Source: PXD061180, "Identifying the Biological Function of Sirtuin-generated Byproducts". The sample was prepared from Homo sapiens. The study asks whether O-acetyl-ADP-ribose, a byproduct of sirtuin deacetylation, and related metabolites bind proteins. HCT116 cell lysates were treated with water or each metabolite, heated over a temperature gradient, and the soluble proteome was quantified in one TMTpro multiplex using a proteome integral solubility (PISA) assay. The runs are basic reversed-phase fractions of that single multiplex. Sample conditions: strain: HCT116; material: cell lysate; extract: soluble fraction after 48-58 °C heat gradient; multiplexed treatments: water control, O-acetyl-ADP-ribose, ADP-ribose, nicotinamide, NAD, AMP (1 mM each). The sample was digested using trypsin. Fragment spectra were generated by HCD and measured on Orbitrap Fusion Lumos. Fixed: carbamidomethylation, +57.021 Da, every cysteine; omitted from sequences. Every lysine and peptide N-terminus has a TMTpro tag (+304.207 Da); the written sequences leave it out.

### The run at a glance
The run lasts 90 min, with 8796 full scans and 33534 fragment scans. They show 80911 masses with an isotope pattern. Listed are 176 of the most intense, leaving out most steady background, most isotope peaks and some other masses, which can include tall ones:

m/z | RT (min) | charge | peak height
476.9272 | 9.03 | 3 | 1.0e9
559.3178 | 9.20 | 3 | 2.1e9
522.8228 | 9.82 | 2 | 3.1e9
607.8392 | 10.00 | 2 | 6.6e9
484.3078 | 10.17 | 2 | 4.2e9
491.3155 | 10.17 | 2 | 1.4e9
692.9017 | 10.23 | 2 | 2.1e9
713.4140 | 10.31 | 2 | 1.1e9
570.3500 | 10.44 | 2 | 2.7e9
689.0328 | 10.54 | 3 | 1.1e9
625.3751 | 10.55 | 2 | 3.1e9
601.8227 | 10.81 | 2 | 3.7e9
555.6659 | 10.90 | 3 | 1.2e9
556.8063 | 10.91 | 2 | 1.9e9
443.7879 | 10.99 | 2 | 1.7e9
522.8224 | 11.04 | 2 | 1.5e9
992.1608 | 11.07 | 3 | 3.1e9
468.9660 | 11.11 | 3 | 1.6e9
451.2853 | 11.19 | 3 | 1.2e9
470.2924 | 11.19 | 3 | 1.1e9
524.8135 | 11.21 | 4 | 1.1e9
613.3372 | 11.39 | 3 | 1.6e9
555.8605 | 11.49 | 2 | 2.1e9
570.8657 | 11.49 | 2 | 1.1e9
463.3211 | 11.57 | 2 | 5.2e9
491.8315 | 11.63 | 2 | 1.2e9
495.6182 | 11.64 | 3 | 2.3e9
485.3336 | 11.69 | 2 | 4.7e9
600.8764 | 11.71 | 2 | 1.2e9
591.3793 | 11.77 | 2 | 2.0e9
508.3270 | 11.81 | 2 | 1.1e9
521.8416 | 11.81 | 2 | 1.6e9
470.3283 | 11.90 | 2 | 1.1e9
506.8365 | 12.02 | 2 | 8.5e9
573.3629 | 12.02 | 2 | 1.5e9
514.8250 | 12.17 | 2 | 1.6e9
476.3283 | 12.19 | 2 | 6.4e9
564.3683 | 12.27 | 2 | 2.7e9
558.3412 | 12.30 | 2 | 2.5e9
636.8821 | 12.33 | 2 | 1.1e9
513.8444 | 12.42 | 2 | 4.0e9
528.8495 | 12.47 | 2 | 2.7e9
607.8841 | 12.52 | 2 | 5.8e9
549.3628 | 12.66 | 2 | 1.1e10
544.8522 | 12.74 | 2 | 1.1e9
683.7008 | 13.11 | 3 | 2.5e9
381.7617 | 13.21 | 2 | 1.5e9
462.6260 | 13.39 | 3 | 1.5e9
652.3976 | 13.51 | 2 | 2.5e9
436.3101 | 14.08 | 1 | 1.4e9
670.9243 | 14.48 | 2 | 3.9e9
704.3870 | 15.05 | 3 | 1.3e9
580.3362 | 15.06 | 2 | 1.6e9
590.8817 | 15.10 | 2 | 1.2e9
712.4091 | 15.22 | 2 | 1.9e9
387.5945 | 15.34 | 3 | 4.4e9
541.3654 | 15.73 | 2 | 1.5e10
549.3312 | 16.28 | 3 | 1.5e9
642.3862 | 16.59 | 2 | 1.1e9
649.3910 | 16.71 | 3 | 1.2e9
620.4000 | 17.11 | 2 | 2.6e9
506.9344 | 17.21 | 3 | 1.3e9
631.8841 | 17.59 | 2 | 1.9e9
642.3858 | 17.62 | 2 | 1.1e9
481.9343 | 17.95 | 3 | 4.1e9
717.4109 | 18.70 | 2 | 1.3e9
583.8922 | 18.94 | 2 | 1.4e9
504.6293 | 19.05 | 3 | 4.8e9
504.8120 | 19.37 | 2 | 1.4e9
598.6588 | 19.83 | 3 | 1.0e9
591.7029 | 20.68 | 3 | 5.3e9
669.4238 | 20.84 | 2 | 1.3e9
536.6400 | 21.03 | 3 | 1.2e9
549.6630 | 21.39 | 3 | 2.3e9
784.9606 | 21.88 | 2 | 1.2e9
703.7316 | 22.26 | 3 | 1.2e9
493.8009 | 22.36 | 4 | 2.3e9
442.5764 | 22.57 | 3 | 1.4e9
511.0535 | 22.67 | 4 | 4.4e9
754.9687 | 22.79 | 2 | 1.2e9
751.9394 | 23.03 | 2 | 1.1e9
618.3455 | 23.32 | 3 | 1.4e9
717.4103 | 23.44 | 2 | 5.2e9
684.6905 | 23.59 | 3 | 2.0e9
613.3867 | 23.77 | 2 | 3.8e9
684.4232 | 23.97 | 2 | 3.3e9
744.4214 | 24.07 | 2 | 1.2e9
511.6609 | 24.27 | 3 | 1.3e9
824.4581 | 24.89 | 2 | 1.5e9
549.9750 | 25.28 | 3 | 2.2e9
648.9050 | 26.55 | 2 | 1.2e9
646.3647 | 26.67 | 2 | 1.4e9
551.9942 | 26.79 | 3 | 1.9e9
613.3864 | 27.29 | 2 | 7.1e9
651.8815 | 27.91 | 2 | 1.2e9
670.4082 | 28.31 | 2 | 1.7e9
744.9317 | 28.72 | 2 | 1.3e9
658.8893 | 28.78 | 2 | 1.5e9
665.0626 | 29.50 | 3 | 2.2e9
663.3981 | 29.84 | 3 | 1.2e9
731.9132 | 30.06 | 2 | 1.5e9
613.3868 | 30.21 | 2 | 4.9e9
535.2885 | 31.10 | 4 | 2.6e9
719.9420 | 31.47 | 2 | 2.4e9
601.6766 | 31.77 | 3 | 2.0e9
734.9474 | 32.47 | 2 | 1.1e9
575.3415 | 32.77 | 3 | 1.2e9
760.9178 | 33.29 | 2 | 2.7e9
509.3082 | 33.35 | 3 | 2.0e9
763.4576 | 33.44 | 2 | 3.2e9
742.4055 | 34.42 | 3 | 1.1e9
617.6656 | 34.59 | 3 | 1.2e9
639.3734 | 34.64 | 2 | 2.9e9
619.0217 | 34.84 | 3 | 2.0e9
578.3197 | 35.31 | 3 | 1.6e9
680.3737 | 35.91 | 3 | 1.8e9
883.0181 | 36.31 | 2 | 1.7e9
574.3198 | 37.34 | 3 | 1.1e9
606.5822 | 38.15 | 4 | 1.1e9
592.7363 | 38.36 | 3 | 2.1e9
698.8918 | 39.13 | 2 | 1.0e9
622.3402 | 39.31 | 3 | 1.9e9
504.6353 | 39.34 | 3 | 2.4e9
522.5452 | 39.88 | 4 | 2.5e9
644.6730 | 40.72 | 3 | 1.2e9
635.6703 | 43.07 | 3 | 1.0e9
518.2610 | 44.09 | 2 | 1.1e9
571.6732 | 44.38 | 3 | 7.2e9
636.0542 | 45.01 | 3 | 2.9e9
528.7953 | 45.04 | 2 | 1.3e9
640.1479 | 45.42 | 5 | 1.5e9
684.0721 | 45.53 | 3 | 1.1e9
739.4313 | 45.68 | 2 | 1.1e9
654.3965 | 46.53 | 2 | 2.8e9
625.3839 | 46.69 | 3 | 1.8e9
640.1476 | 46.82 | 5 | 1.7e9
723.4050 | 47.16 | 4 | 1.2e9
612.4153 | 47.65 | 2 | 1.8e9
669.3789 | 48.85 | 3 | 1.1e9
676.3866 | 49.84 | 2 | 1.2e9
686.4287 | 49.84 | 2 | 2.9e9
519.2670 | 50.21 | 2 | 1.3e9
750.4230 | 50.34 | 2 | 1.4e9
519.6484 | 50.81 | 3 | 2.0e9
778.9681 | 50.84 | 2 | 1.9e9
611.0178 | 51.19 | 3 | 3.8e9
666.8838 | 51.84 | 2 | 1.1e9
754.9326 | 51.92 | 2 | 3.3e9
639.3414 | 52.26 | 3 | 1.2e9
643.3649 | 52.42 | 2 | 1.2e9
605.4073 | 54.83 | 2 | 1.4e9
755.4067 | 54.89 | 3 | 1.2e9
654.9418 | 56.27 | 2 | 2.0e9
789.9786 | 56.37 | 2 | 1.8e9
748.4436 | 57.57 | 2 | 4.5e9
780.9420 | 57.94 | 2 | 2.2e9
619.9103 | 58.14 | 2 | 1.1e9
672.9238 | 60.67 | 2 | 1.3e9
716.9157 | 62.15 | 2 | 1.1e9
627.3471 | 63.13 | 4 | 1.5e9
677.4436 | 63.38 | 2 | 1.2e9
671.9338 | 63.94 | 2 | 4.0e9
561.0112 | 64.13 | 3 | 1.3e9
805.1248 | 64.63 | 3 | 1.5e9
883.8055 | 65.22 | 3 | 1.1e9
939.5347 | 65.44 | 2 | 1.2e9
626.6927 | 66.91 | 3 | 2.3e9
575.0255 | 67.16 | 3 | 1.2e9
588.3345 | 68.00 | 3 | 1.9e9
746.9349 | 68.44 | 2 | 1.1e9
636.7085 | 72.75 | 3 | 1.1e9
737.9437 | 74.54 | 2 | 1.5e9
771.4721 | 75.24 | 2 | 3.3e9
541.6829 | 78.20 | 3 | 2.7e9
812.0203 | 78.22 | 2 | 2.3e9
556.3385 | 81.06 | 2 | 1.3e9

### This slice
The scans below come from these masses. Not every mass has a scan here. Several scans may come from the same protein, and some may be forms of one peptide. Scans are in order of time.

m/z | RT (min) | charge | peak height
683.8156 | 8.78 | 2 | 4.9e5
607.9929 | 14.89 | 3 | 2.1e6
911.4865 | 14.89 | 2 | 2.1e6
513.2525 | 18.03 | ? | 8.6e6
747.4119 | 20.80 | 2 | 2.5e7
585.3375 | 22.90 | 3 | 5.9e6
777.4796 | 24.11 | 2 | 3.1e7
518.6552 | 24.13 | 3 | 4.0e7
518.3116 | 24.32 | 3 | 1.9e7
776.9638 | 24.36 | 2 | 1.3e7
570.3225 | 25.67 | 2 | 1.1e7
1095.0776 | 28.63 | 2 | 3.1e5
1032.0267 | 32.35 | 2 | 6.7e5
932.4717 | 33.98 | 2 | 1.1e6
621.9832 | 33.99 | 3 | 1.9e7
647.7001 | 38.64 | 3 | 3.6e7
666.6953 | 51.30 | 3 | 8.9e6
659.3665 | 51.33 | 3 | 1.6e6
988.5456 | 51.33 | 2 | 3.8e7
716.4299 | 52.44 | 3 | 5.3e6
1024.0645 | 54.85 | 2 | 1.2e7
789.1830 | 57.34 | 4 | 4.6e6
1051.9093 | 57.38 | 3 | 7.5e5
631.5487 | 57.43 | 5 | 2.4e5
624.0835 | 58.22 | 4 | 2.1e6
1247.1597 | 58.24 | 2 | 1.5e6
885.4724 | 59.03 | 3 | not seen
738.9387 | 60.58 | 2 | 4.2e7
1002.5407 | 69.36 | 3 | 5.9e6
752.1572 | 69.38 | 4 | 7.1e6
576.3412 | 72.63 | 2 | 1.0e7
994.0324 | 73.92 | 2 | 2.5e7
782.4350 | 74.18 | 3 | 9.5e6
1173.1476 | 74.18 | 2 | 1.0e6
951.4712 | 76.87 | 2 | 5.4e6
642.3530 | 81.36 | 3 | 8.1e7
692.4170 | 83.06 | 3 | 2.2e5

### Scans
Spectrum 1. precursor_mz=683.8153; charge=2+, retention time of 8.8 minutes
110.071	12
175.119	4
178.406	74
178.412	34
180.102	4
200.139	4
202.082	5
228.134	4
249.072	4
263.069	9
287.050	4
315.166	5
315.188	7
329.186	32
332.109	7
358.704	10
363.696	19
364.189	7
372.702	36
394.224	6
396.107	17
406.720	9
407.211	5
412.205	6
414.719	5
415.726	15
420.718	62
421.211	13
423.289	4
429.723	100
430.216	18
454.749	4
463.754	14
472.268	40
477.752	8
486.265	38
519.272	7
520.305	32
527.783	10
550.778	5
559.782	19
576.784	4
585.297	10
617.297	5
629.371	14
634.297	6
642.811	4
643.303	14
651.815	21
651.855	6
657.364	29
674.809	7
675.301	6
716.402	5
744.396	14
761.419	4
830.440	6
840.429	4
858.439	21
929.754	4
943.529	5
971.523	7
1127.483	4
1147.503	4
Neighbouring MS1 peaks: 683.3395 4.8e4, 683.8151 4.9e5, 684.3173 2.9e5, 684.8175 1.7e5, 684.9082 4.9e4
Proposed sequence: TNHSNIM[Oxidation]DD
Assignment confidence: secure
Protein: COP9 signalosome complex subunit 2 (COPS2, P61201)
Ion assignments: H immonium (110.07) | int NI-CO (200.14) | int SN (202.08) | int NI (228.13) | y2+ (249.07) | int M[Oxidation]D (263.07) | int SNI (315.17) | y3-CH4SO+ (332.11) | b4-H2O++ (363.70) | b4-NH3++ (364.19) | b4++ (372.70) | y3+ (396.11) | b5-H2O++ (420.72) | b5-NH3++ (421.21) | b5++ (429.72) | b6-NH3++ (477.75) | b6++ (486.27) | b2+ (520.31) | b7-H2O++ (550.78) | b7++ (559.78) | b8++ (617.30) | a3+ (629.37) | p-CH4SO++ (651.82) | b3+ (657.36) | p-H2O++ (674.81) | p-NH3++ (675.30) | a4+ (716.40) | b4+ (744.40) | a5+ (830.44) | b5-H2O+ (840.43) | b5+ (858.44) | a6+ (943.53) | b6+ (971.52)

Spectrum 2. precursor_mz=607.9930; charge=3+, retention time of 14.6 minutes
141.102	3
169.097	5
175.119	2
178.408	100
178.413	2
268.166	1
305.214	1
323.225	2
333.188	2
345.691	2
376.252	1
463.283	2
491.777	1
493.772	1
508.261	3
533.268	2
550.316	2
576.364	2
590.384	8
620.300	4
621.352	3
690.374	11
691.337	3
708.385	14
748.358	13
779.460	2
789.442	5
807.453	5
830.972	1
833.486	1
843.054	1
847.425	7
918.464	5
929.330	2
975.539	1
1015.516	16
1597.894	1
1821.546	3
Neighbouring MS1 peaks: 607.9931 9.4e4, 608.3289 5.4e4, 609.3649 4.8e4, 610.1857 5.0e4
Proposed sequence: ASSASVPAVGASAEGTR
Assignment confidence: secure
Protein: Pantothenate kinase 2, mitochondrial (PANK2, Q9BZ23)
Ion assignments: int PA-CO (141.10) | int PA (169.10) | y1+ (175.12) | int VPA (268.17) | whole tag (305.21) | y3+ (333.19) | b1+ (376.25) | b2+ (463.28) | y11++ (508.26) | y5+ (533.27) | b3+ (550.32) | y6+ (620.30) | b4+ (621.35) | b5-H2O+ (690.37) | y7+ (691.34) | b5+ (708.39) | y8+ (748.36) | a6+ (779.46) | b6-H2O+ (789.44) | b6+ (807.45) | y9+ (847.43) | y10+ (918.46) | b8+ (975.54) | y11+ (1015.52)

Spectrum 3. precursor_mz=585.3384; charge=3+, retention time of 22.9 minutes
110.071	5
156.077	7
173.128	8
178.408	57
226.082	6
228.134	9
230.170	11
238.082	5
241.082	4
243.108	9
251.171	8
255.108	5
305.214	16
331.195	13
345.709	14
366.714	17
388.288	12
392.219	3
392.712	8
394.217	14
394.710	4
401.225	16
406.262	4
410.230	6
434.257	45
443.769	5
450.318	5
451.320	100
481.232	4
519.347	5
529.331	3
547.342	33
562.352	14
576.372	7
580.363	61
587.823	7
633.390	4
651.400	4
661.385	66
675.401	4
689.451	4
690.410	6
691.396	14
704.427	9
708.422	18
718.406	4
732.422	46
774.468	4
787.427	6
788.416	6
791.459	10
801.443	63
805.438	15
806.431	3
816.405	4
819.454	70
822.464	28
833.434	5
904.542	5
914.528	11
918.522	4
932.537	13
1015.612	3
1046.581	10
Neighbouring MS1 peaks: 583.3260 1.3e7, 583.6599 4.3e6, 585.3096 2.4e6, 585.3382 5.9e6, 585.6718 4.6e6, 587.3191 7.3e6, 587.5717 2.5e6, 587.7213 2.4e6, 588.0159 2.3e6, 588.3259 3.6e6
Proposed sequence: EINASLNQEK
Assignment confidence: secure
Protein: Centromere protein F (CENPF, P49454)
Ion assignments: int IN (228.13) | int NQ (243.11) | whole tag (305.21) | y3-H2O++ (345.71) | a1+ (406.26) | b1+ (434.26) | y1+ (451.32) | a2+ (519.35) | b2-H2O+ (529.33) | b2+ (547.34) | y2-H2O+ (562.35) | y2+ (580.36) | a3+ (633.39) | b3+ (661.39) | y3-H2O+ (690.41) | y3-NH3+ (691.40) | a4+ (704.43) | y3+ (708.42) | b4+ (732.42) | a5+ (791.46) | b5-H2O+ (801.44) | y4-NH3+ (805.44) | b5+ (819.45) | y4+ (822.46) | a6+ (904.54) | b6-H2O+ (914.53) | y5-NH3+ (918.52) | b6+ (932.54) | b7+ (1046.58)

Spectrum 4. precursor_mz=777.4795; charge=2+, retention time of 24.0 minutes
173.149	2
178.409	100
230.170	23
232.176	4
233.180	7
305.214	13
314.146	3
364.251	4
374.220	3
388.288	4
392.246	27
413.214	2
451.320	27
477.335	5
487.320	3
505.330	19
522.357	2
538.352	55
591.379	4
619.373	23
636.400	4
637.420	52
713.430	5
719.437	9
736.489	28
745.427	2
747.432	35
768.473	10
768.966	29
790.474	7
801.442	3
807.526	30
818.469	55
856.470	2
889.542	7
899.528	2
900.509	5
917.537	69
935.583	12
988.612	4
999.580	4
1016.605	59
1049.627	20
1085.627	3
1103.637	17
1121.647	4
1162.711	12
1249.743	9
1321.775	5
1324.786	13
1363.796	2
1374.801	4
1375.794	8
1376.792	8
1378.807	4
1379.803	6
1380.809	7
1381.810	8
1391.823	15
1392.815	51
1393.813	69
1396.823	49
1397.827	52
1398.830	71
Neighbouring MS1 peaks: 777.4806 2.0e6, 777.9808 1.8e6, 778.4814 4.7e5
Proposed sequence: SLNQAVVSK
Assignment confidence: secure
Protein: COP9 signalosome complex subunit 2 (COPS2, P61201)
Ion assignments: whole tag (305.21) | int NQA (314.15) | a1+ (364.25) | b1+ (392.25) | int NQAV (413.21) | y1+ (451.32) | a2+ (477.34) | b2-H2O+ (487.32) | b2+ (505.33) | y2+ (538.35) | a3+ (591.38) | b3+ (619.37) | y3+ (637.42) | a4+ (719.44) | y4+ (736.49) | b4+ (747.43) | p-H2O++ (768.47) | p-NH3++ (768.97) | a5+ (790.47) | b5-NH3+ (801.44) | y5+ (807.53) | b5+ (818.47) | a6+ (889.54) | b6-H2O+ (899.53) | b6-NH3+ (900.51) | b6+ (917.54) | y6+ (935.58) | a7+ (988.61) | b7-NH3+ (999.58) | b7+ (1016.61) | y7+ (1049.63) | b8-H2O+ (1085.63) | b8+ (1103.64) | y8+ (1162.71)

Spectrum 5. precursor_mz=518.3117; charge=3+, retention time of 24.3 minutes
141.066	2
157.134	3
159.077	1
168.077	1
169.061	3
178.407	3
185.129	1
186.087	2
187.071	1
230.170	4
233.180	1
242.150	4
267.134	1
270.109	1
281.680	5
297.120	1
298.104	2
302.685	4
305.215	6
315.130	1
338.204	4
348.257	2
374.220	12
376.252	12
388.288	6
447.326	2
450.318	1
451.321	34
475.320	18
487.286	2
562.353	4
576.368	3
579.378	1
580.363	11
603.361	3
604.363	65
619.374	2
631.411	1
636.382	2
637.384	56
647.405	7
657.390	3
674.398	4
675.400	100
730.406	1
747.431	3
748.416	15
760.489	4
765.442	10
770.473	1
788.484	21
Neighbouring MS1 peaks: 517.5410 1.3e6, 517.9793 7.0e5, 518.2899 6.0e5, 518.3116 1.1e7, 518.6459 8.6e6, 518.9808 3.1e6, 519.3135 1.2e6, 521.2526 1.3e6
Proposed sequence: AVEALQGEK
Assignment confidence: secure
Protein: Mitotic checkpoint serine/threonine-protein kinase BUB1 beta (BUB1B, O60566)
Ion assignments: int AL-CO (157.13) | int GE-CO (159.08) | int GE-H2O (169.06) | int AL (185.13) | int QG (186.09) | int GE (187.07) | int LQ (242.15) | y2-H2O++ (281.68) | int QGE-H2O (297.12) | whole tag (305.22) | int QGE (315.13) | a1+ (348.26) | y4-H2O++ (374.22) | b1+ (376.25) | a2+ (447.33) | y1+ (451.32) | b2+ (475.32) | y2-H2O+ (562.35) | a3+ (576.37) | y2+ (580.36) | b3+ (604.36) | y3-H2O+ (619.37) | y3+ (637.38) | a4+ (647.41) | b4-H2O+ (657.39) | b4+ (675.40) | y4-H2O+ (747.43) | y4-NH3+ (748.42) | a5+ (760.49) | y4+ (765.44) | b5-H2O+ (770.47) | b5+ (788.48)

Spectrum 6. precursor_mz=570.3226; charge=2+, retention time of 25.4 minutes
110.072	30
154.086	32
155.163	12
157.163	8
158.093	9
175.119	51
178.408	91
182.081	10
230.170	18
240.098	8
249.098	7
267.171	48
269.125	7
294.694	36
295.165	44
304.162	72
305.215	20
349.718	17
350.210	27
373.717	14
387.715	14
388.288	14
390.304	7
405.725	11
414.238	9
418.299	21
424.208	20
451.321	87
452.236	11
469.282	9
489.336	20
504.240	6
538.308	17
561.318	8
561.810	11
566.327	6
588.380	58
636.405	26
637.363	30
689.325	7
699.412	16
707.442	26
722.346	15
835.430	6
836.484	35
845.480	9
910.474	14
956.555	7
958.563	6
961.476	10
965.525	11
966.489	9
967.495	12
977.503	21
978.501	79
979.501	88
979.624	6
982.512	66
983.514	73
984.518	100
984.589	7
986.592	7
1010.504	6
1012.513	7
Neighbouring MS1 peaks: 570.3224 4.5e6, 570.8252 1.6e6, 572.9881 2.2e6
Proposed sequence: LAFAEER
Assignment confidence: secure
Protein: Centromere protein F (CENPF, P49454)
Ion assignments: y1-NH3+ (158.09) | y1+ (175.12) | y2+ (304.16) | whole tag (305.22) | a1+ (390.30) | b1+ (418.30) | b2+ (489.34) | y4+ (504.24) | p-H2O++ (561.32) | p-NH3++ (561.81) | b3+ (636.41) | b4+ (707.44) | y6+ (722.35) | b5+ (836.48) | b6+ (965.53)

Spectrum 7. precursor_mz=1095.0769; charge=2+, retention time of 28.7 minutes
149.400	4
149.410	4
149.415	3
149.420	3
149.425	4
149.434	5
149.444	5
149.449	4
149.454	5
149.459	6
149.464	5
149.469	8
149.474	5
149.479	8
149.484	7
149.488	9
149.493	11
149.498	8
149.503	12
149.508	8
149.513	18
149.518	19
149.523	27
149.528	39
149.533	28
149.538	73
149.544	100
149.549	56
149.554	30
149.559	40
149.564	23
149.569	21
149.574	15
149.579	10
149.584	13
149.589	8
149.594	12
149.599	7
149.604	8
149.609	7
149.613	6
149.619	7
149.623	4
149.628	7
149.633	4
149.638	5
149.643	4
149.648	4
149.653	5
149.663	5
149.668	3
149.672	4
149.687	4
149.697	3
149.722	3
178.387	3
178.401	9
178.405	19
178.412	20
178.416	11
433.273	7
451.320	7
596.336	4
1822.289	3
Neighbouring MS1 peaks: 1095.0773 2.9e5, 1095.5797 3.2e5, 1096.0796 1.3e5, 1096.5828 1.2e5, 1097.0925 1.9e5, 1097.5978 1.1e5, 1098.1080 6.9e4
Proposed sequence: QYLSENEQWQQK
Assignment confidence: probable
Protein: Centromere protein F (CENPF, P49454)
Ion assignments: b1+ (433.27) | y1+ (451.32) | b2+ (596.34)

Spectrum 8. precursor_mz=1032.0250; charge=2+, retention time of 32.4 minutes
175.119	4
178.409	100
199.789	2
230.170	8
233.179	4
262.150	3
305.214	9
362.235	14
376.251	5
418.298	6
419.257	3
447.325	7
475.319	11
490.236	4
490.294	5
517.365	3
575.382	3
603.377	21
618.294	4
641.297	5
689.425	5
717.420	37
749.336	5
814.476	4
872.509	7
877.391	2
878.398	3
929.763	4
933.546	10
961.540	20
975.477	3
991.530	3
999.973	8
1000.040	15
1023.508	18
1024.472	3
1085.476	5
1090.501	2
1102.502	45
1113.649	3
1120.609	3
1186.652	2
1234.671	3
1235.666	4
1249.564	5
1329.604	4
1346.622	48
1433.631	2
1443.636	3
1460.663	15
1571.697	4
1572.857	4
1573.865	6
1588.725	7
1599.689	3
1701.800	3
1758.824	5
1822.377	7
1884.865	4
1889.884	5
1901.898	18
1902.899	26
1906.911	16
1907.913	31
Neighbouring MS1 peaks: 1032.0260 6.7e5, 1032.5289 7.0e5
Proposed sequence: GLQNPFPQQMQNNSR
Assignment confidence: secure
Protein: Mitotic checkpoint serine/threonine-protein kinase BUB1 beta (BUB1B, O60566)
Ion assignments: y1+ (175.12) | y2+ (262.15) | whole tag (305.21) | b1+ (362.24) | a2+ (447.33) | b2+ (475.32) | y4+ (490.24) | a3+ (575.38) | b3+ (603.38) | y5+ (618.29) | a4+ (689.43) | b4+ (717.42) | y6+ (749.34) | b5+ (814.48) | y7+ (877.39) | y7+ M+1 (878.40) | a6+ (933.55) | b6+ (961.54) | p-NH3++ (1023.51) | y9-NH3+ (1085.48) | y9+ (1102.50) | b8+ (1186.65) | y10+ (1249.56) | y11-NH3+ (1329.60) | y11+ (1346.62) | y12-NH3+ (1443.64) | y12+ (1460.66) | y13-NH3+ (1571.70) | y13+ (1588.73) | y14+ (1701.80)

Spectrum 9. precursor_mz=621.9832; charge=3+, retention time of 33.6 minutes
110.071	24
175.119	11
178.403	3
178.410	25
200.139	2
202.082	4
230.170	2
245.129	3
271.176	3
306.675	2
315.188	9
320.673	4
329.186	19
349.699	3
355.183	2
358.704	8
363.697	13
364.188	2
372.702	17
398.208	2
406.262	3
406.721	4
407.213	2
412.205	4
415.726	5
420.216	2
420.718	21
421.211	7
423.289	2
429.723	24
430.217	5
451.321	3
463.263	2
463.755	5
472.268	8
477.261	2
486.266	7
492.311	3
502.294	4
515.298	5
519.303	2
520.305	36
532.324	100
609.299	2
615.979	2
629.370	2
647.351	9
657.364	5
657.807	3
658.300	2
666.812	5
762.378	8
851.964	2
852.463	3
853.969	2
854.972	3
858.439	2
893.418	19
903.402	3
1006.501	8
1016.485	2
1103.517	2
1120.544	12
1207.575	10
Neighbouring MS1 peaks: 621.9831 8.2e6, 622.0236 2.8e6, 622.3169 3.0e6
Compared with scan 1, the neutral mass is about 497.31 Da heavier. The peaks in common include scan 1's b2+, b3+, b4++, b5+, b5++ and b6++. Shifted by that mass: scan 1's y3+ to 893.42 (y7+ here).
Proposed sequence: TNHSNIMDDPFIR
Assignment confidence: secure
Protein: COP9 signalosome complex subunit 2 (COPS2, P61201)
Ion assignments: H immonium (110.07) | y1+ (175.12) | int SN (202.08) | int PF (245.13) | y2-NH3+ (271.18) | b3-NH3++ (320.67) | b3++ (329.19) | b4-H2O++ (363.70) | b4-NH3++ (364.19) | b4++ (372.70) | b1+ (406.26) | b5-H2O++ (420.72) | b5-NH3++ (421.21) | b5++ (429.72) | b6-H2O++ (477.26) | b6++ (486.27) | a2+ (492.31) | b2-H2O+ (502.29) | y4-NH3+ (515.30) | b2+ (520.31) | y4+ (532.32) | b8++ (609.30) | p-H2O+++ (615.98) | a3+ (629.37) | y5+ (647.35) | b3+ (657.36) | b9-H2O++ (657.81) | b9-NH3++ (658.30) | b9++ (666.81) | y6+ (762.38) | b5+ (858.44) | y7+ (893.42) | y8+ (1006.50) | y9-NH3+ (1103.52) | y9+ (1120.54) | y10+ (1207.58)

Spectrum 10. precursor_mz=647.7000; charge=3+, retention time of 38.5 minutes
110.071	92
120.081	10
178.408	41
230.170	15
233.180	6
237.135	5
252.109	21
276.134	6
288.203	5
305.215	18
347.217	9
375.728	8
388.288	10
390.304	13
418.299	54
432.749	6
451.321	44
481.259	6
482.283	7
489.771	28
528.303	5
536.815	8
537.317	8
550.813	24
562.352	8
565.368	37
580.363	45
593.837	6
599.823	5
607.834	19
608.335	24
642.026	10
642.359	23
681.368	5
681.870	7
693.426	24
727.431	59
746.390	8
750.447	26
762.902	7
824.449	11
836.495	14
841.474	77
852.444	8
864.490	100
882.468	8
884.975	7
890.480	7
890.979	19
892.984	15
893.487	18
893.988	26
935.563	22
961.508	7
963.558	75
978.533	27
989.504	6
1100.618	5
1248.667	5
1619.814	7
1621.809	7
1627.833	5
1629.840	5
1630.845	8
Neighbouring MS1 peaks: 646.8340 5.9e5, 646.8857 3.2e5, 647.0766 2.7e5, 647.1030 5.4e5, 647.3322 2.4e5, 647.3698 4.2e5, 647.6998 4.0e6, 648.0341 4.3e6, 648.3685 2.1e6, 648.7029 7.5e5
Proposed sequence: IFQGNVHNFEK
Assignment confidence: secure
Protein: U5 small nuclear ribonucleoprotein 40 kDa protein (SNRNP40, Q96DI7)
Ion assignments: H immonium (110.07) | F immonium (120.08) | int VH (237.14) | int HN (252.11) | int FQ (276.13) | whole tag (305.22) | a1+ (390.30) | b1+ (418.30) | y1+ (451.32) | y5-NH3++ (481.26) | y5++ (489.77) | b7++ (550.81) | y2-H2O+ (562.35) | b2+ (565.37) | y2+ (580.36) | b8++ (607.83) | b8++ M+1 (608.34) | p-NH3+++ (642.03) | b9++ (681.37) | b9++ M+1 (681.87) | b3+ (693.43) | y3+ (727.43) | b4+ (750.45) | y4-NH3+ (824.45) | a5+ (836.50) | y4+ (841.47) | b5+ (864.49) | a6+ (935.56) | y5-NH3+ (961.51) | b6+ (963.56) | y5+ (978.53) | b7+ (1100.62) | y8+ (1248.67)

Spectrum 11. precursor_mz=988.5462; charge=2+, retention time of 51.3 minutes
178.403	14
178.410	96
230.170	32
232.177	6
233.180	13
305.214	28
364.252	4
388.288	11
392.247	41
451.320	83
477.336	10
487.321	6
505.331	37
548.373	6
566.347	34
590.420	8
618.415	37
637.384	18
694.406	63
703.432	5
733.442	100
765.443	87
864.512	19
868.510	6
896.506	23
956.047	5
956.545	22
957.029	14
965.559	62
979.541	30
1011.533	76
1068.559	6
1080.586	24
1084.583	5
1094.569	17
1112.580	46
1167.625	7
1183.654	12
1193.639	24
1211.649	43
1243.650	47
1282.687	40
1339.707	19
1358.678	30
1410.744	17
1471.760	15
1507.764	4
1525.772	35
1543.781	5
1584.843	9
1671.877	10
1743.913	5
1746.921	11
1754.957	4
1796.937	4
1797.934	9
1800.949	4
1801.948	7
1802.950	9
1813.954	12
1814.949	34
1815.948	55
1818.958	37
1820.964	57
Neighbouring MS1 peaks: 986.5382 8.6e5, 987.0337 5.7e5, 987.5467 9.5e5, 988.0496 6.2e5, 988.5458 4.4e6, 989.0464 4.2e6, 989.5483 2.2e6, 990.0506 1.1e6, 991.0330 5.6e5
Proposed sequence: SLLDYDTVAGADK
Assignment confidence: secure
Protein: Splicing factor 3B subunit 3 (SF3B3, Q15393)
Ion assignments: whole tag (305.21) | a1+ (364.25) | b1+ (392.25) | y1+ (451.32) | a2+ (477.34) | b2-H2O+ (487.32) | b2+ (505.33) | y2+ (566.35) | a3+ (590.42) | b3+ (618.42) | y3+ (637.38) | y4+ (694.41) | b4+ (733.44) | y5+ (765.44) | y6+ (864.51) | a5+ (868.51) | b5+ (896.51) | y7+ (965.56) | p-H2O++ (979.54) | b6+ (1011.53) | y8+ (1080.59) | a7+ (1084.58) | b7-H2O+ (1094.57) | b7+ (1112.58) | a8+ (1183.65) | b8-H2O+ (1193.64) | b8+ (1211.65) | y9+ (1243.65) | b9+ (1282.69) | b10+ (1339.71) | y10+ (1358.68) | b11+ (1410.74) | y11+ (1471.76) | b12-H2O+ (1507.76) | b12+ (1525.77) | y12+ (1584.84)

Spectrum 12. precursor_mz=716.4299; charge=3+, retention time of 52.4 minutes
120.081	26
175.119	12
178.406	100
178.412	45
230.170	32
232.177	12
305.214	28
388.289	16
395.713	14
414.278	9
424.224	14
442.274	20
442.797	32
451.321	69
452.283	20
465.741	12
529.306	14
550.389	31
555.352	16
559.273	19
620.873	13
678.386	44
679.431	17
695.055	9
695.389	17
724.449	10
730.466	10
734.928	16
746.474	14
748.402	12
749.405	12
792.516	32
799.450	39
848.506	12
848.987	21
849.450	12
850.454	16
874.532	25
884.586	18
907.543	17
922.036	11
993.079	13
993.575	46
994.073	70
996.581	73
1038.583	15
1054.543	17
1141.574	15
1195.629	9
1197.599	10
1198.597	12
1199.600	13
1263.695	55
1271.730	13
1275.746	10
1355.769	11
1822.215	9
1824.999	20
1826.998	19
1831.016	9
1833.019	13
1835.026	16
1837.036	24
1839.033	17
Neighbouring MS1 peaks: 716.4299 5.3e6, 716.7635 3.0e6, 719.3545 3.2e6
Proposed sequence: FKPQMDLEVK
Assignment confidence: secure
Protein: Centromere protein F (CENPF, P49454)
Ion assignments: F immonium (120.08) | whole tag (305.21) | b2++ (442.80) | y1+ (451.32) | b1+ (452.28) | y2+ (550.39) | b4++ (555.35) | b5++ (620.87) | b6++ (678.39) | y3+ (679.43) | b7++ (734.93) | y4+ (792.52) | b8++ (799.45) | y9++ (848.51) | b9++ (848.99) | b2+ (884.59) | y5+ (907.54) | y6+ (1038.58) | y8+ (1263.70) | b6+ (1355.77)

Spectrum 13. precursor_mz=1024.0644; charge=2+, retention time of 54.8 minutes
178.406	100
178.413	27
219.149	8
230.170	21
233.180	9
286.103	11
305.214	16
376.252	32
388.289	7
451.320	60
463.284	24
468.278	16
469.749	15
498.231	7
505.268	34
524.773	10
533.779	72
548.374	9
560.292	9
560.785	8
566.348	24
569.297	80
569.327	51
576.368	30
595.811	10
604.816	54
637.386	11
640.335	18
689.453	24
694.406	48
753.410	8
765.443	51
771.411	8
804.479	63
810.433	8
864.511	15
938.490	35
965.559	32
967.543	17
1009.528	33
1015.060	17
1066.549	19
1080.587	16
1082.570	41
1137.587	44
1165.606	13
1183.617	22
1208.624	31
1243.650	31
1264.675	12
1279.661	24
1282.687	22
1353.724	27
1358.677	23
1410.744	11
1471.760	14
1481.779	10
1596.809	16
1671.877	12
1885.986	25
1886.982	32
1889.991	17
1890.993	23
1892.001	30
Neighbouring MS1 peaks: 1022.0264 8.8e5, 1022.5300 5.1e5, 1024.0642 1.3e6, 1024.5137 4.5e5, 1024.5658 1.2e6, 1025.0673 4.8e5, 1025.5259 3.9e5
Relative to scan 11, the neutral mass is about 71.04 Da heavier. Shared peaks include that scan's y4+, y5+, y6+, y7+, y8+, y9+, y10+ and y11+. Moved by the same mass: scan 11's b1+ to 463.28 (b2+ here), b2+ to 576.37 (b3+ here), b3+ to 689.45 (b4+ here), b4+ to 804.48 (b5+ here), b5+ to 967.54 (b6+ here).
Proposed sequence: ASLLDYDTVAGADK
Assignment confidence: secure
Protein: Splicing factor 3B subunit 3 (SF3B3, Q15393)
Ion assignments: whole tag (305.21) | b1+ (376.25) | y1+ (451.32) | b2+ (463.28) | int LLDY (505.27) | a3+ (548.37) | y2+ (566.35) | b3+ (576.37) | y3+ (637.39) | b4+ (689.45) | y4+ (694.41) | y5+ (765.44) | b5+ (804.48) | y6+ (864.51) | y7+ (965.56) | b6+ (967.54) | p-H2O++ (1015.06) | y8+ (1080.59) | b7+ (1082.57) | b8-H2O+ (1165.61) | b8+ (1183.62) | y9+ (1243.65) | b9-H2O+ (1264.68) | b9+ (1282.69) | b10+ (1353.72) | y10+ (1358.68) | b11+ (1410.74) | y11+ (1471.76) | b12+ (1481.78) | b13+ (1596.81) | y13+ (1671.88)

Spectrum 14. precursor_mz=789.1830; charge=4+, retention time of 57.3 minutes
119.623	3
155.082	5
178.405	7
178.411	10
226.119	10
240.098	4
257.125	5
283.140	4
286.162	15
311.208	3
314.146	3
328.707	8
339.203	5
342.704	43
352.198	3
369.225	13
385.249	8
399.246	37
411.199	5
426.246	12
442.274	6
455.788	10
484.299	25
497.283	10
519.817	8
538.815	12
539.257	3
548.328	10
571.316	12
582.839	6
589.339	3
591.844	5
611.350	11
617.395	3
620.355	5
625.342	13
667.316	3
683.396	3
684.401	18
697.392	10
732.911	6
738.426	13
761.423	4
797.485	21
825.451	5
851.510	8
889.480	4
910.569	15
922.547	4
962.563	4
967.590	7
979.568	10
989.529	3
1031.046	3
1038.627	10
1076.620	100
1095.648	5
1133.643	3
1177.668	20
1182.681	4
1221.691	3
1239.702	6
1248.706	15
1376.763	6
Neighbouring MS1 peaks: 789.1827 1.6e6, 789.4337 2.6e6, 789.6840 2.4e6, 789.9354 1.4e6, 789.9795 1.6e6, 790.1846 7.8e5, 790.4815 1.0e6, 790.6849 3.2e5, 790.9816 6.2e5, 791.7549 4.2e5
Proposed sequence: HELLLGAGSGPGAGQQQATPGALLQAGPPR
Assignment confidence: secure
Protein: U5 small nuclear ribonucleoprotein 40 kDa protein (SNRNP40, Q96DI7)
Ion assignments: int GP (155.08) | int PGA (226.12) | int QQ (257.13) | int GPGA (283.14) | b2++ (286.16) | int GQQ (314.15) | int PGAL (339.20) | b3++ (342.70) | y3-NH3+ (352.20) | y3+ (369.23) | b4++ (399.25) | int PGAGQ (411.20) | y4+ (426.25) | b1+ (442.27) | b5++ (455.79) | b6++ (484.30) | y5+ (497.28) | b7++ (519.82) | y11++ (538.82) | int PGAGQQ (539.26) | b8++ (548.33) | b2+ (571.32) | b9-H2O++ (582.84) | y12++ (589.34) | b9++ (591.84) | b10-H2O++ (611.35) | b10++ (620.36) | y6+ (625.34) | b3+ (684.40) | b12++ (697.39) | b13++ (732.91) | y7+ (738.43) | b14++ (761.42) | b4+ (797.49) | b15++ (825.45) | y8+ (851.51) | b16++ (889.48) | b5+ (910.57) | y9+ (922.55) | b6+ (967.59) | y10+ (979.57) | b19-NH3++ (1031.05) | b7+ (1038.63) | y11+ (1076.62) | b8+ (1095.65) | y12+ (1177.67) | b9+ (1182.68) | b10-H2O+ (1221.69) | b10+ (1239.70) | y13+ (1248.71) | y14+ (1376.76)

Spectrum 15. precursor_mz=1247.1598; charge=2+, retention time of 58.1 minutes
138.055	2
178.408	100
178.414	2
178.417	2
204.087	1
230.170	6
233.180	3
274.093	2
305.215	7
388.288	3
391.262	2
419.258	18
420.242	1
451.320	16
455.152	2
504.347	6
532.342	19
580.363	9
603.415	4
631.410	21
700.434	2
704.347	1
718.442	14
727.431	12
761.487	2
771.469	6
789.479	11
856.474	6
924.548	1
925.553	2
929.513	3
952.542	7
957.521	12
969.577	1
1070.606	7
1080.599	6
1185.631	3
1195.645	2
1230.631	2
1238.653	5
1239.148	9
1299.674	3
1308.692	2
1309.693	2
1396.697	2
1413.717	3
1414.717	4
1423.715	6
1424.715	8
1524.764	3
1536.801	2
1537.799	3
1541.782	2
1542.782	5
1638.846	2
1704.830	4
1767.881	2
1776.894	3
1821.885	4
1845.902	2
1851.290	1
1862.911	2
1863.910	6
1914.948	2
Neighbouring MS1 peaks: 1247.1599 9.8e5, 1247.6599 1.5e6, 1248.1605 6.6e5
Proposed sequence: NLVSAYQNNDITEFEK
Assignment confidence: secure
Protein: COP9 signalosome complex subunit 2 (COPS2, P61201)
Ion assignments: whole tag (305.22) | a1+ (391.26) | b1+ (419.26) | y1+ (451.32) | a2+ (504.35) | b2+ (532.34) | y2+ (580.36) | a3+ (603.42) | b3+ (631.41) | b4-H2O+ (700.43) | b4+ (718.44) | y3+ (727.43) | a5+ (761.49) | b5-H2O+ (771.47) | b5+ (789.48) | y4+ (856.47) | a6+ (924.55) | b6+ (952.54) | y5+ (957.52) | y6+ (1070.61) | b7+ (1080.60) | y7+ (1185.63) | p-NH3++ (1238.65) | p-NH3++ M+1 (1239.15) | y8+ (1299.67) | b9+ (1308.69) | b9+ M+1 (1309.69) | y9-NH3+ (1396.70) | y9+ (1413.72) | y9+ M+1 (1414.72) | b10+ (1423.72) | b10+ M+1 (1424.72) | y10-NH3+ (1524.76) | b11+ (1536.80) | b11+ M+1 (1537.80) | y10+ (1541.78) | y11+ (1704.83) | y13+ (1862.91)

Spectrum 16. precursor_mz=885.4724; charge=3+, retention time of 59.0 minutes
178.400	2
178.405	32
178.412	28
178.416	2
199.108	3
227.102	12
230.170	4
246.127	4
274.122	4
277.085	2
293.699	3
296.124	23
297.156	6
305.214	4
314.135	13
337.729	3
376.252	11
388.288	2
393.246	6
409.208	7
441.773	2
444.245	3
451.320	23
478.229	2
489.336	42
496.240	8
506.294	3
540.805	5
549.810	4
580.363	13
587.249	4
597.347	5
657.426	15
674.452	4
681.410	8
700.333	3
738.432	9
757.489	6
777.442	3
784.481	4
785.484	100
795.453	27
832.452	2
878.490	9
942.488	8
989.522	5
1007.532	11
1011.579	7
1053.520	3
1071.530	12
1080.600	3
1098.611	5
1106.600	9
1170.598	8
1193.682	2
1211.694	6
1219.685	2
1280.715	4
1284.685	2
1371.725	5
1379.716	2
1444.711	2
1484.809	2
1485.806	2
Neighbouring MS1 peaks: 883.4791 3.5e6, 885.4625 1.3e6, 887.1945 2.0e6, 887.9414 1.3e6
Proposed sequence: ALPAQPESLCIVEM[Oxidation]GGTEK
Assignment confidence: secure
Protein: Splicing factor 3B subunit 3 (SF3B3, Q15393)
Ion assignments: int PE-CO (199.11) | int PE (227.10) | int LC-CO (246.13) | int LC (274.12) | int EM[Oxidation] (277.09) | int PES-H2O (296.12) | int PAQ (297.16) | whole tag (305.21) | int PES (314.14) | b1+ (376.25) | y1+ (451.32) | b2+ (489.34) | y2+ (580.36) | int PESLC (587.25) | b4+ (657.43) | y3+ (681.41) | int PESLCI (700.33) | y4+ (738.43) | a5+ (757.49) | y5-H2O+ (777.44) | b5+ (785.48) | y5+ (795.45) | y6-CH4SO+ (878.49) | y6+ (942.49) | y7-CH4SO+ (1007.53) | b7+ (1011.58) | y7-H2O+ (1053.52) | y7+ (1071.53) | b8-H2O+ (1080.60) | b8+ (1098.61) | y8-CH4SO+ (1106.60) | y8+ (1170.60) | b9-H2O+ (1193.68) | b9+ (1211.69) | y9-CH4SO+ (1219.69) | b10+ (1371.73) | y10-CH4SO+ (1379.72) | b11+ (1484.81) | b11+ M+1 (1485.81)

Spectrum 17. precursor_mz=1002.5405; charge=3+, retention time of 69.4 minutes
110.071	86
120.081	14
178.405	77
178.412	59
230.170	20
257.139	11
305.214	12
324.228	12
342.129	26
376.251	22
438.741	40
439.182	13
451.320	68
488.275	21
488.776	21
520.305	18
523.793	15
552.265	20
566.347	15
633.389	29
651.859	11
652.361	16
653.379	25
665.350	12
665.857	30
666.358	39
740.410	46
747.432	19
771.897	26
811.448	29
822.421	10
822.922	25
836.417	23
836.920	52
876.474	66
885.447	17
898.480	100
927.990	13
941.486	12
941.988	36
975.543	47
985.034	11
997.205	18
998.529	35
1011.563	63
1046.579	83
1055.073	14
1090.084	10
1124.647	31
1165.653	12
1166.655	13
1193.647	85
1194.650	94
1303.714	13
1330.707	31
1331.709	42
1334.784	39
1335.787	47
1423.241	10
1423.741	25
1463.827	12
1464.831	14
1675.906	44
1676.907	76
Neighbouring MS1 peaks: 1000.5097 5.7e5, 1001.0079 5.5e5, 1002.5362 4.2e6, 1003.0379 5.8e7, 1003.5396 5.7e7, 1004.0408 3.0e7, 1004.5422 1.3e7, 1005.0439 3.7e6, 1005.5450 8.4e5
Proposed sequence: AGSINEVAFHPDEPIIISASSDK
Assignment confidence: secure
Protein: U5 small nuclear ribonucleoprotein 40 kDa protein (SNRNP40, Q96DI7)
Ion assignments: H immonium (110.07) | F immonium (120.08) | whole tag (305.21) | int PII (324.23) | int PDE (342.13) | b1+ (376.25) | int PDEP (439.18) | y1+ (451.32) | b3+ (520.31) | int PDEPI (552.27) | y2+ (566.35) | b4+ (633.39) | y3+ (653.38) | int PDEPII (665.35) | b10++ (665.86) | b10++ M+1 (666.36) | y4+ (740.41) | b5+ (747.43) | b12++ (771.90) | y5+ (811.45) | b13++ (836.42) | b6+ (876.47) | y6+ (898.48) | b15++ (941.49) | b7+ (975.54) | y7+ (1011.56) | b8+ (1046.58) | y8+ (1124.65) | a9+ (1165.65) | a9+ M+1 (1166.66) | b9+ (1193.65) | b9+ M+1 (1194.65) | b10+ (1330.71) | b10+ M+1 (1331.71) | y10+ (1334.78) | y10+ M+1 (1335.79) | y11+ (1463.83) | y11+ M+1 (1464.83) | y13+ (1675.91) | y13+ M+1 (1676.91)

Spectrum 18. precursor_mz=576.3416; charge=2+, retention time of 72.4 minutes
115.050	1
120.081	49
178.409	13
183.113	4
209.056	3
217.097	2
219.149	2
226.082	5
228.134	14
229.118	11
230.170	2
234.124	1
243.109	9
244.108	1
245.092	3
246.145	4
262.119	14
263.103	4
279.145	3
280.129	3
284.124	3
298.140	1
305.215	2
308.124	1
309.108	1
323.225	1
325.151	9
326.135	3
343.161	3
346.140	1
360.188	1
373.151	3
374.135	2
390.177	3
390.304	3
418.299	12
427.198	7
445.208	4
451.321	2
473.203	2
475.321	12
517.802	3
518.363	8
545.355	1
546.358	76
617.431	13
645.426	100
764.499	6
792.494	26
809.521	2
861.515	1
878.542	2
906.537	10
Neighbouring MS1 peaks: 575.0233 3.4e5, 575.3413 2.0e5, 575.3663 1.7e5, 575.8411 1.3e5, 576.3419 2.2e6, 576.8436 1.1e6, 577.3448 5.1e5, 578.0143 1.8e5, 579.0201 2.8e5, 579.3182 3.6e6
Proposed sequence: LGAVFNQV
Assignment confidence: secure
Protein: Splicing factor 3B subunit 3 (SF3B3, Q15393)
Ion assignments: F immonium (120.08) | y2-H2O+ (228.13) | y2-NH3+ (229.12) | int FN-CO (234.12) | int NQ (243.11) | y2+ (246.15) | int FN (262.12) | whole tag (305.22) | y3-NH3+ (343.16) | y3+ (360.19) | int FNQ (390.18) | a1+ (390.30) | b1+ (418.30) | b2+ (475.32) | a3+ (518.36) | b3+ (546.36) | a4+ (617.43) | b4+ (645.43) | a5+ (764.50) | b5+ (792.49) | a6+ (878.54) | b6+ (906.54)

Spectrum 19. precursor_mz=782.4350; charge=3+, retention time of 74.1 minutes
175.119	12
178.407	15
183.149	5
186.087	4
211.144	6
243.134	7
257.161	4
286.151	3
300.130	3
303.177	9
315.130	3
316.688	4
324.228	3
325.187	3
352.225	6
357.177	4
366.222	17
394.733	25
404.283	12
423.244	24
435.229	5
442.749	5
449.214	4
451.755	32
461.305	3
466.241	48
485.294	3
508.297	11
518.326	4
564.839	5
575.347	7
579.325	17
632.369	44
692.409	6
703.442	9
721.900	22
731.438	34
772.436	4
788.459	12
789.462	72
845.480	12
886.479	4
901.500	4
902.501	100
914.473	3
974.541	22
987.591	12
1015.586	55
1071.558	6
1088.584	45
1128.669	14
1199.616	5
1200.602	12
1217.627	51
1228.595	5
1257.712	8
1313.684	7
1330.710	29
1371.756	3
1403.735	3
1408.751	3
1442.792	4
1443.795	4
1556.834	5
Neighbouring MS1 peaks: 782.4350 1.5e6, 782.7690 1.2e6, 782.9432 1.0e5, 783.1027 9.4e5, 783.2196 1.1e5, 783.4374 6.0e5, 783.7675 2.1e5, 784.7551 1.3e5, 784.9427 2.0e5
Proposed sequence: VGGGGVGGGLLENANPLIYQR
Assignment confidence: secure
Protein: Cytosolic iron-sulfur assembly component 2B (CIAO2B, Q9Y3D0)
Ion assignments: y1+ (175.12) | int PL-CO (183.15) | int NA (186.09) | int PL (211.14) | int LE (243.13) | y2-NH3+ (286.15) | int NAN (300.13) | y2+ (303.18) | int ENA (315.13) | int PLI (324.23) | int NPL (325.19) | int LEN (357.18) | b1+ (404.28) | y3-NH3+ (449.21) | b2+ (461.31) | y3+ (466.24) | b3+ (518.33) | b4+ (575.35) | y4+ (579.33) | b5+ (632.37) | y5+ (692.41) | a6+ (703.44) | b6+ (731.44) | y6-NH3+ (772.44) | b7+ (788.46) | y6+ (789.46) | b8+ (845.48) | y7-NH3+ (886.48) | b9+ (902.50) | y8+ (974.54) | a10+ (987.59) | b10+ (1015.59) | y9-NH3+ (1071.56) | y9+ (1088.58) | b11+ (1128.67) | y10-H2O+ (1199.62) | y10-NH3+ (1200.60) | y10+ (1217.63) | b12+ (1257.71) | y11-NH3+ (1313.68) | y11+ (1330.71) | b13+ (1371.76) | b14+ (1442.79) | y12+ (1443.80) | b15+ (1556.83)

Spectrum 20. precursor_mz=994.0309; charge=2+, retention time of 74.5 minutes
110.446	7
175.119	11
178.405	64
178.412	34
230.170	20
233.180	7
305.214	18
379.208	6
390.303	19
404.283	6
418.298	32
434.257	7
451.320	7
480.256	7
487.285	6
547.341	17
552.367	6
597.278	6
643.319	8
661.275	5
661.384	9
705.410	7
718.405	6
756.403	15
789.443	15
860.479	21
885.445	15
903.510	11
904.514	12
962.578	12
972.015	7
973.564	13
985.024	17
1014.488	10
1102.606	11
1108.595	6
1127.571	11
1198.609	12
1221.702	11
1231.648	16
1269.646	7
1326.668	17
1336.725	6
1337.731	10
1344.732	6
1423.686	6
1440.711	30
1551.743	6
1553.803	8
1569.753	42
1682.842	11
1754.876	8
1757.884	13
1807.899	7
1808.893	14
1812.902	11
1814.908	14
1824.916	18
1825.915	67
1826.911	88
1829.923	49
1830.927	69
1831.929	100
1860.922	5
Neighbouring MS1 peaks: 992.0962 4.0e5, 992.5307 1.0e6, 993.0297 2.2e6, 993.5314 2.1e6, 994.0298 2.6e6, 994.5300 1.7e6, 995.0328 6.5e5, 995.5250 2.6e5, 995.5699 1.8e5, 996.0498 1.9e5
Proposed sequence: IENGAAIEEIYTFGR
Assignment confidence: secure
Protein: Serine/threonine-protein kinase 33 (STK33, Q9BYT3)
Ion assignments: y1+ (175.12) | whole tag (305.21) | y3+ (379.21) | a1+ (390.30) | b1+ (418.30) | y4+ (480.26) | b2+ (547.34) | y5+ (643.32) | b3+ (661.38) | b4+ (718.41) | y6+ (756.40) | b5+ (789.44) | b6+ (860.48) | y7+ (885.45) | b7+ (973.56) | p-H2O++ (985.02) | y8+ (1014.49) | b8+ (1102.61) | y9+ (1127.57) | y10+ (1198.61) | b9+ (1231.65) | y11+ (1269.65) | y12+ (1326.67) | b10+ (1344.73) | y13-NH3+ (1423.69) | y13+ (1440.71) | y14-H2O+ (1551.74) | y14+ (1569.75)

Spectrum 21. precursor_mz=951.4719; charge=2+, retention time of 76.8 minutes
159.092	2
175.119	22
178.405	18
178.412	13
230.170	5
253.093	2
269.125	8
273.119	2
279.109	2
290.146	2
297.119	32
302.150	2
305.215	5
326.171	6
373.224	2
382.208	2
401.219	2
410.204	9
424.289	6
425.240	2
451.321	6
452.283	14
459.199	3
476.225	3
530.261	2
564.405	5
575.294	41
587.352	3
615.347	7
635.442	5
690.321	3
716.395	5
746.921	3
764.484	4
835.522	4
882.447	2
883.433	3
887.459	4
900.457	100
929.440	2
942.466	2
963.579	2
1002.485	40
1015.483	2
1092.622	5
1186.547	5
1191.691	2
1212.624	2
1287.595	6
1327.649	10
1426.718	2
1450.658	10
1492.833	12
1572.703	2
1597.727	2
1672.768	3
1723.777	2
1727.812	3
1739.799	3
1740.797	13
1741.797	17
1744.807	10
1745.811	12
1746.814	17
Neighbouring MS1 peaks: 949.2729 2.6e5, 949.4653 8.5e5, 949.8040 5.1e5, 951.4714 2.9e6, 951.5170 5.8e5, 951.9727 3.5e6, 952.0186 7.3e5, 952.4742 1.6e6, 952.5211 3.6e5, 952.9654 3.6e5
Proposed sequence: FYTGNDPLDVWDR
Assignment confidence: secure
Protein: Mitotic checkpoint serine/threonine-protein kinase BUB1 beta (BUB1B, O60566)
Ion assignments: W immonium (159.09) | y1+ (175.12) | y2-NH3+ (273.12) | y2+ (290.15) | whole tag (305.22) | int DPL (326.17) | a1+ (424.29) | int PLDV (425.24) | b1+ (452.28) | y3-NH3+ (459.20) | y3+ (476.23) | y4+ (575.29) | a2+ (587.35) | b2+ (615.35) | y5+ (690.32) | b3+ (716.40) | y7-H2O+ (882.45) | y7-NH3+ (883.43) | b5+ (887.46) | y7+ (900.46) | p-H2O++ (942.47) | b6+ (1002.49) | y8+ (1015.48) | y10+ (1186.55) | b8+ (1212.62) | y11+ (1287.60) | b9+ (1327.65) | b10+ (1426.72) | y12+ (1450.66) | b12+ (1727.81)

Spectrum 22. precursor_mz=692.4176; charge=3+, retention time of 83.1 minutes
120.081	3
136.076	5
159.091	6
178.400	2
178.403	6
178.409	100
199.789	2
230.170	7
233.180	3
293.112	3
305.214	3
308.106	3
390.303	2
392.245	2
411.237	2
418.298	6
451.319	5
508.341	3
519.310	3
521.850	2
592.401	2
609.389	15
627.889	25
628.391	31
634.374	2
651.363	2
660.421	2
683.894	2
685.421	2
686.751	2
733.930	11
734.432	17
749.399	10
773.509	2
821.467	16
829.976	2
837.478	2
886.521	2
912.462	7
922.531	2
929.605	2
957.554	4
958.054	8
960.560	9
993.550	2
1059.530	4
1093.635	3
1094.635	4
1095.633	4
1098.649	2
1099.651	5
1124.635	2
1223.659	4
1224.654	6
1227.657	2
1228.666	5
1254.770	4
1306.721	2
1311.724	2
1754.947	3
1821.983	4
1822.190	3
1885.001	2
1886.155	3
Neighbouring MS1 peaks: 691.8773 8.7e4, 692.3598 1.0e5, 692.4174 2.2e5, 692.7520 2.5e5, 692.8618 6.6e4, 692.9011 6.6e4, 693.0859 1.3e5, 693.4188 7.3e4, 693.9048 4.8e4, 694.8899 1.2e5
Proposed sequence: ILELLRPDPN[Deamidated]TGK
Assignment confidence: secure
Protein: Splicing factor 3B subunit 3 (SF3B3, Q15393)
Ion assignments: whole tag (305.21) | a1+ (390.30) | y5++ (411.24) | b1+ (418.30) | y1+ (451.32) | y2+ (508.34) | b6++ (521.85) | y3+ (609.39) | b8++ (627.89) | b8++ M+1 (628.39) | b3+ (660.42) | b10++ (733.93) | b10++ M+1 (734.43) | b4+ (773.51) | y5+ (821.47) | b8+ (1254.77)

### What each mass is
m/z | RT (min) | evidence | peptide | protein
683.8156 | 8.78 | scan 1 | TNHSNIM[Oxidation]DD | COPS2
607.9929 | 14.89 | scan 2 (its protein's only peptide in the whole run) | ASSASVPAVGASAEGTR | PANK2 (rests on one peptide)
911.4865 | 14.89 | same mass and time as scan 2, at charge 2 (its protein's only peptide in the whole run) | ASSASVPAVGASAEGTR | PANK2 (rests on one peptide)
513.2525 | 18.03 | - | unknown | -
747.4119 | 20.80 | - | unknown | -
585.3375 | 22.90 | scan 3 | EINASLNQEK | CENPF
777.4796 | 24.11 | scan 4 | SLNQAVVSK | COPS2
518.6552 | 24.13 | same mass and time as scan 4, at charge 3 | SLNQAVVSK | COPS2
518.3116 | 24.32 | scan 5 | AVEALQGEK | BUB1B
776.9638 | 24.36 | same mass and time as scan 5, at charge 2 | AVEALQGEK | BUB1B
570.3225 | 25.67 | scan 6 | LAFAEER | CENPF
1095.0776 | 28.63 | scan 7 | QYLSENEQWQQK | CENPF
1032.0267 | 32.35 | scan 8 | GLQNPFPQQMQNNSR | BUB1B
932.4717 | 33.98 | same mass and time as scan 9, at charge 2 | TNHSNIMDDPFIR | COPS2
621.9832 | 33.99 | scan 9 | TNHSNIMDDPFIR | COPS2
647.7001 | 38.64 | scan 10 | IFQGNVHNFEK | SNRNP40
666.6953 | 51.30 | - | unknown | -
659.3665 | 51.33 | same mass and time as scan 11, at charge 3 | SLLDYDTVAGADK | SF3B3
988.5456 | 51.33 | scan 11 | SLLDYDTVAGADK | SF3B3
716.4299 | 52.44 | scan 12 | FKPQMDLEVK | CENPF
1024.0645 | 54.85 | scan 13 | ASLLDYDTVAGADK | SF3B3
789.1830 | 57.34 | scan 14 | HELLLGAGSGPGAGQQQATPGALLQAGPPR | SNRNP40
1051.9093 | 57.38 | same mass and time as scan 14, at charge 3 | HELLLGAGSGPGAGQQQATPGALLQAGPPR | SNRNP40
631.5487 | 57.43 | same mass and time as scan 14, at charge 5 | HELLLGAGSGPGAGQQQATPGALLQAGPPR | SNRNP40
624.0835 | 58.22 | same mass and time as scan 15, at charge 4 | NLVSAYQNNDITEFEK | COPS2
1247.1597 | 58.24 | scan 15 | NLVSAYQNNDITEFEK | COPS2
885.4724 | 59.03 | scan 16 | ALPAQPESLCIVEM[Oxidation]GGTEK | SF3B3
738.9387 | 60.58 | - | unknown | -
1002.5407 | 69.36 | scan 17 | AGSINEVAFHPDEPIIISASSDK | SNRNP40
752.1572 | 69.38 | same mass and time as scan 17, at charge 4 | AGSINEVAFHPDEPIIISASSDK | SNRNP40
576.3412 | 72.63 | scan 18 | LGAVFNQV | SF3B3
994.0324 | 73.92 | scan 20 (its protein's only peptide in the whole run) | IENGAAIEEIYTFGR | STK33 (rests on one peptide)
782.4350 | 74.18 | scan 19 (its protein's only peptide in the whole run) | VGGGGVGGGLLENANPLIYQR | CIAO2B (rests on one peptide)
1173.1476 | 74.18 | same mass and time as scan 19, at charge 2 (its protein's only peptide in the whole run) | VGGGGVGGGLLENANPLIYQR | CIAO2B (rests on one peptide)
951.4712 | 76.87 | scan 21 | FYTGNDPLDVWDR | BUB1B
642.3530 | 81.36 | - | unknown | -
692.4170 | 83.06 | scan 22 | ILELLRPDPN[Deamidated]TGK | SF3B3

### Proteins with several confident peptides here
- Scans 1, 4, 9 and 15: 4 peptides of COP9 signalosome complex subunit 2 (COPS2, P61201). These scans cover residues 313-328, 332-344 and 433-441 of its 443 residues.
- Scans 3, 6, 7 and 12: 4 peptides of Centromere protein F (CENPF, P49454). These scans cover residues 981-990, 1089-1095, 1190-1199 and 1601-1612 of its 3114 residues.
- Scans 5, 8 and 21: 3 peptides of Mitotic checkpoint serine/threonine-protein kinase BUB1 beta (BUB1B, O60566). These scans cover residues 68-80, 105-113 and 257-271 of its 1050 residues.
- Scans 10, 14 and 17: 3 peptides of U5 small nuclear ribonucleoprotein 40 kDa protein (SNRNP40, Q96DI7). These scans cover residues 22-51, 276-286 and 327-349 of its 357 residues.
- Scans 11, 13, 16, 18 and 22: 5 peptides of Splicing factor 3B subunit 3 (SF3B3, Q15393). These scans cover residues 37-49, 632-650, 770-777 and 1036-1049 of its 1217 residues.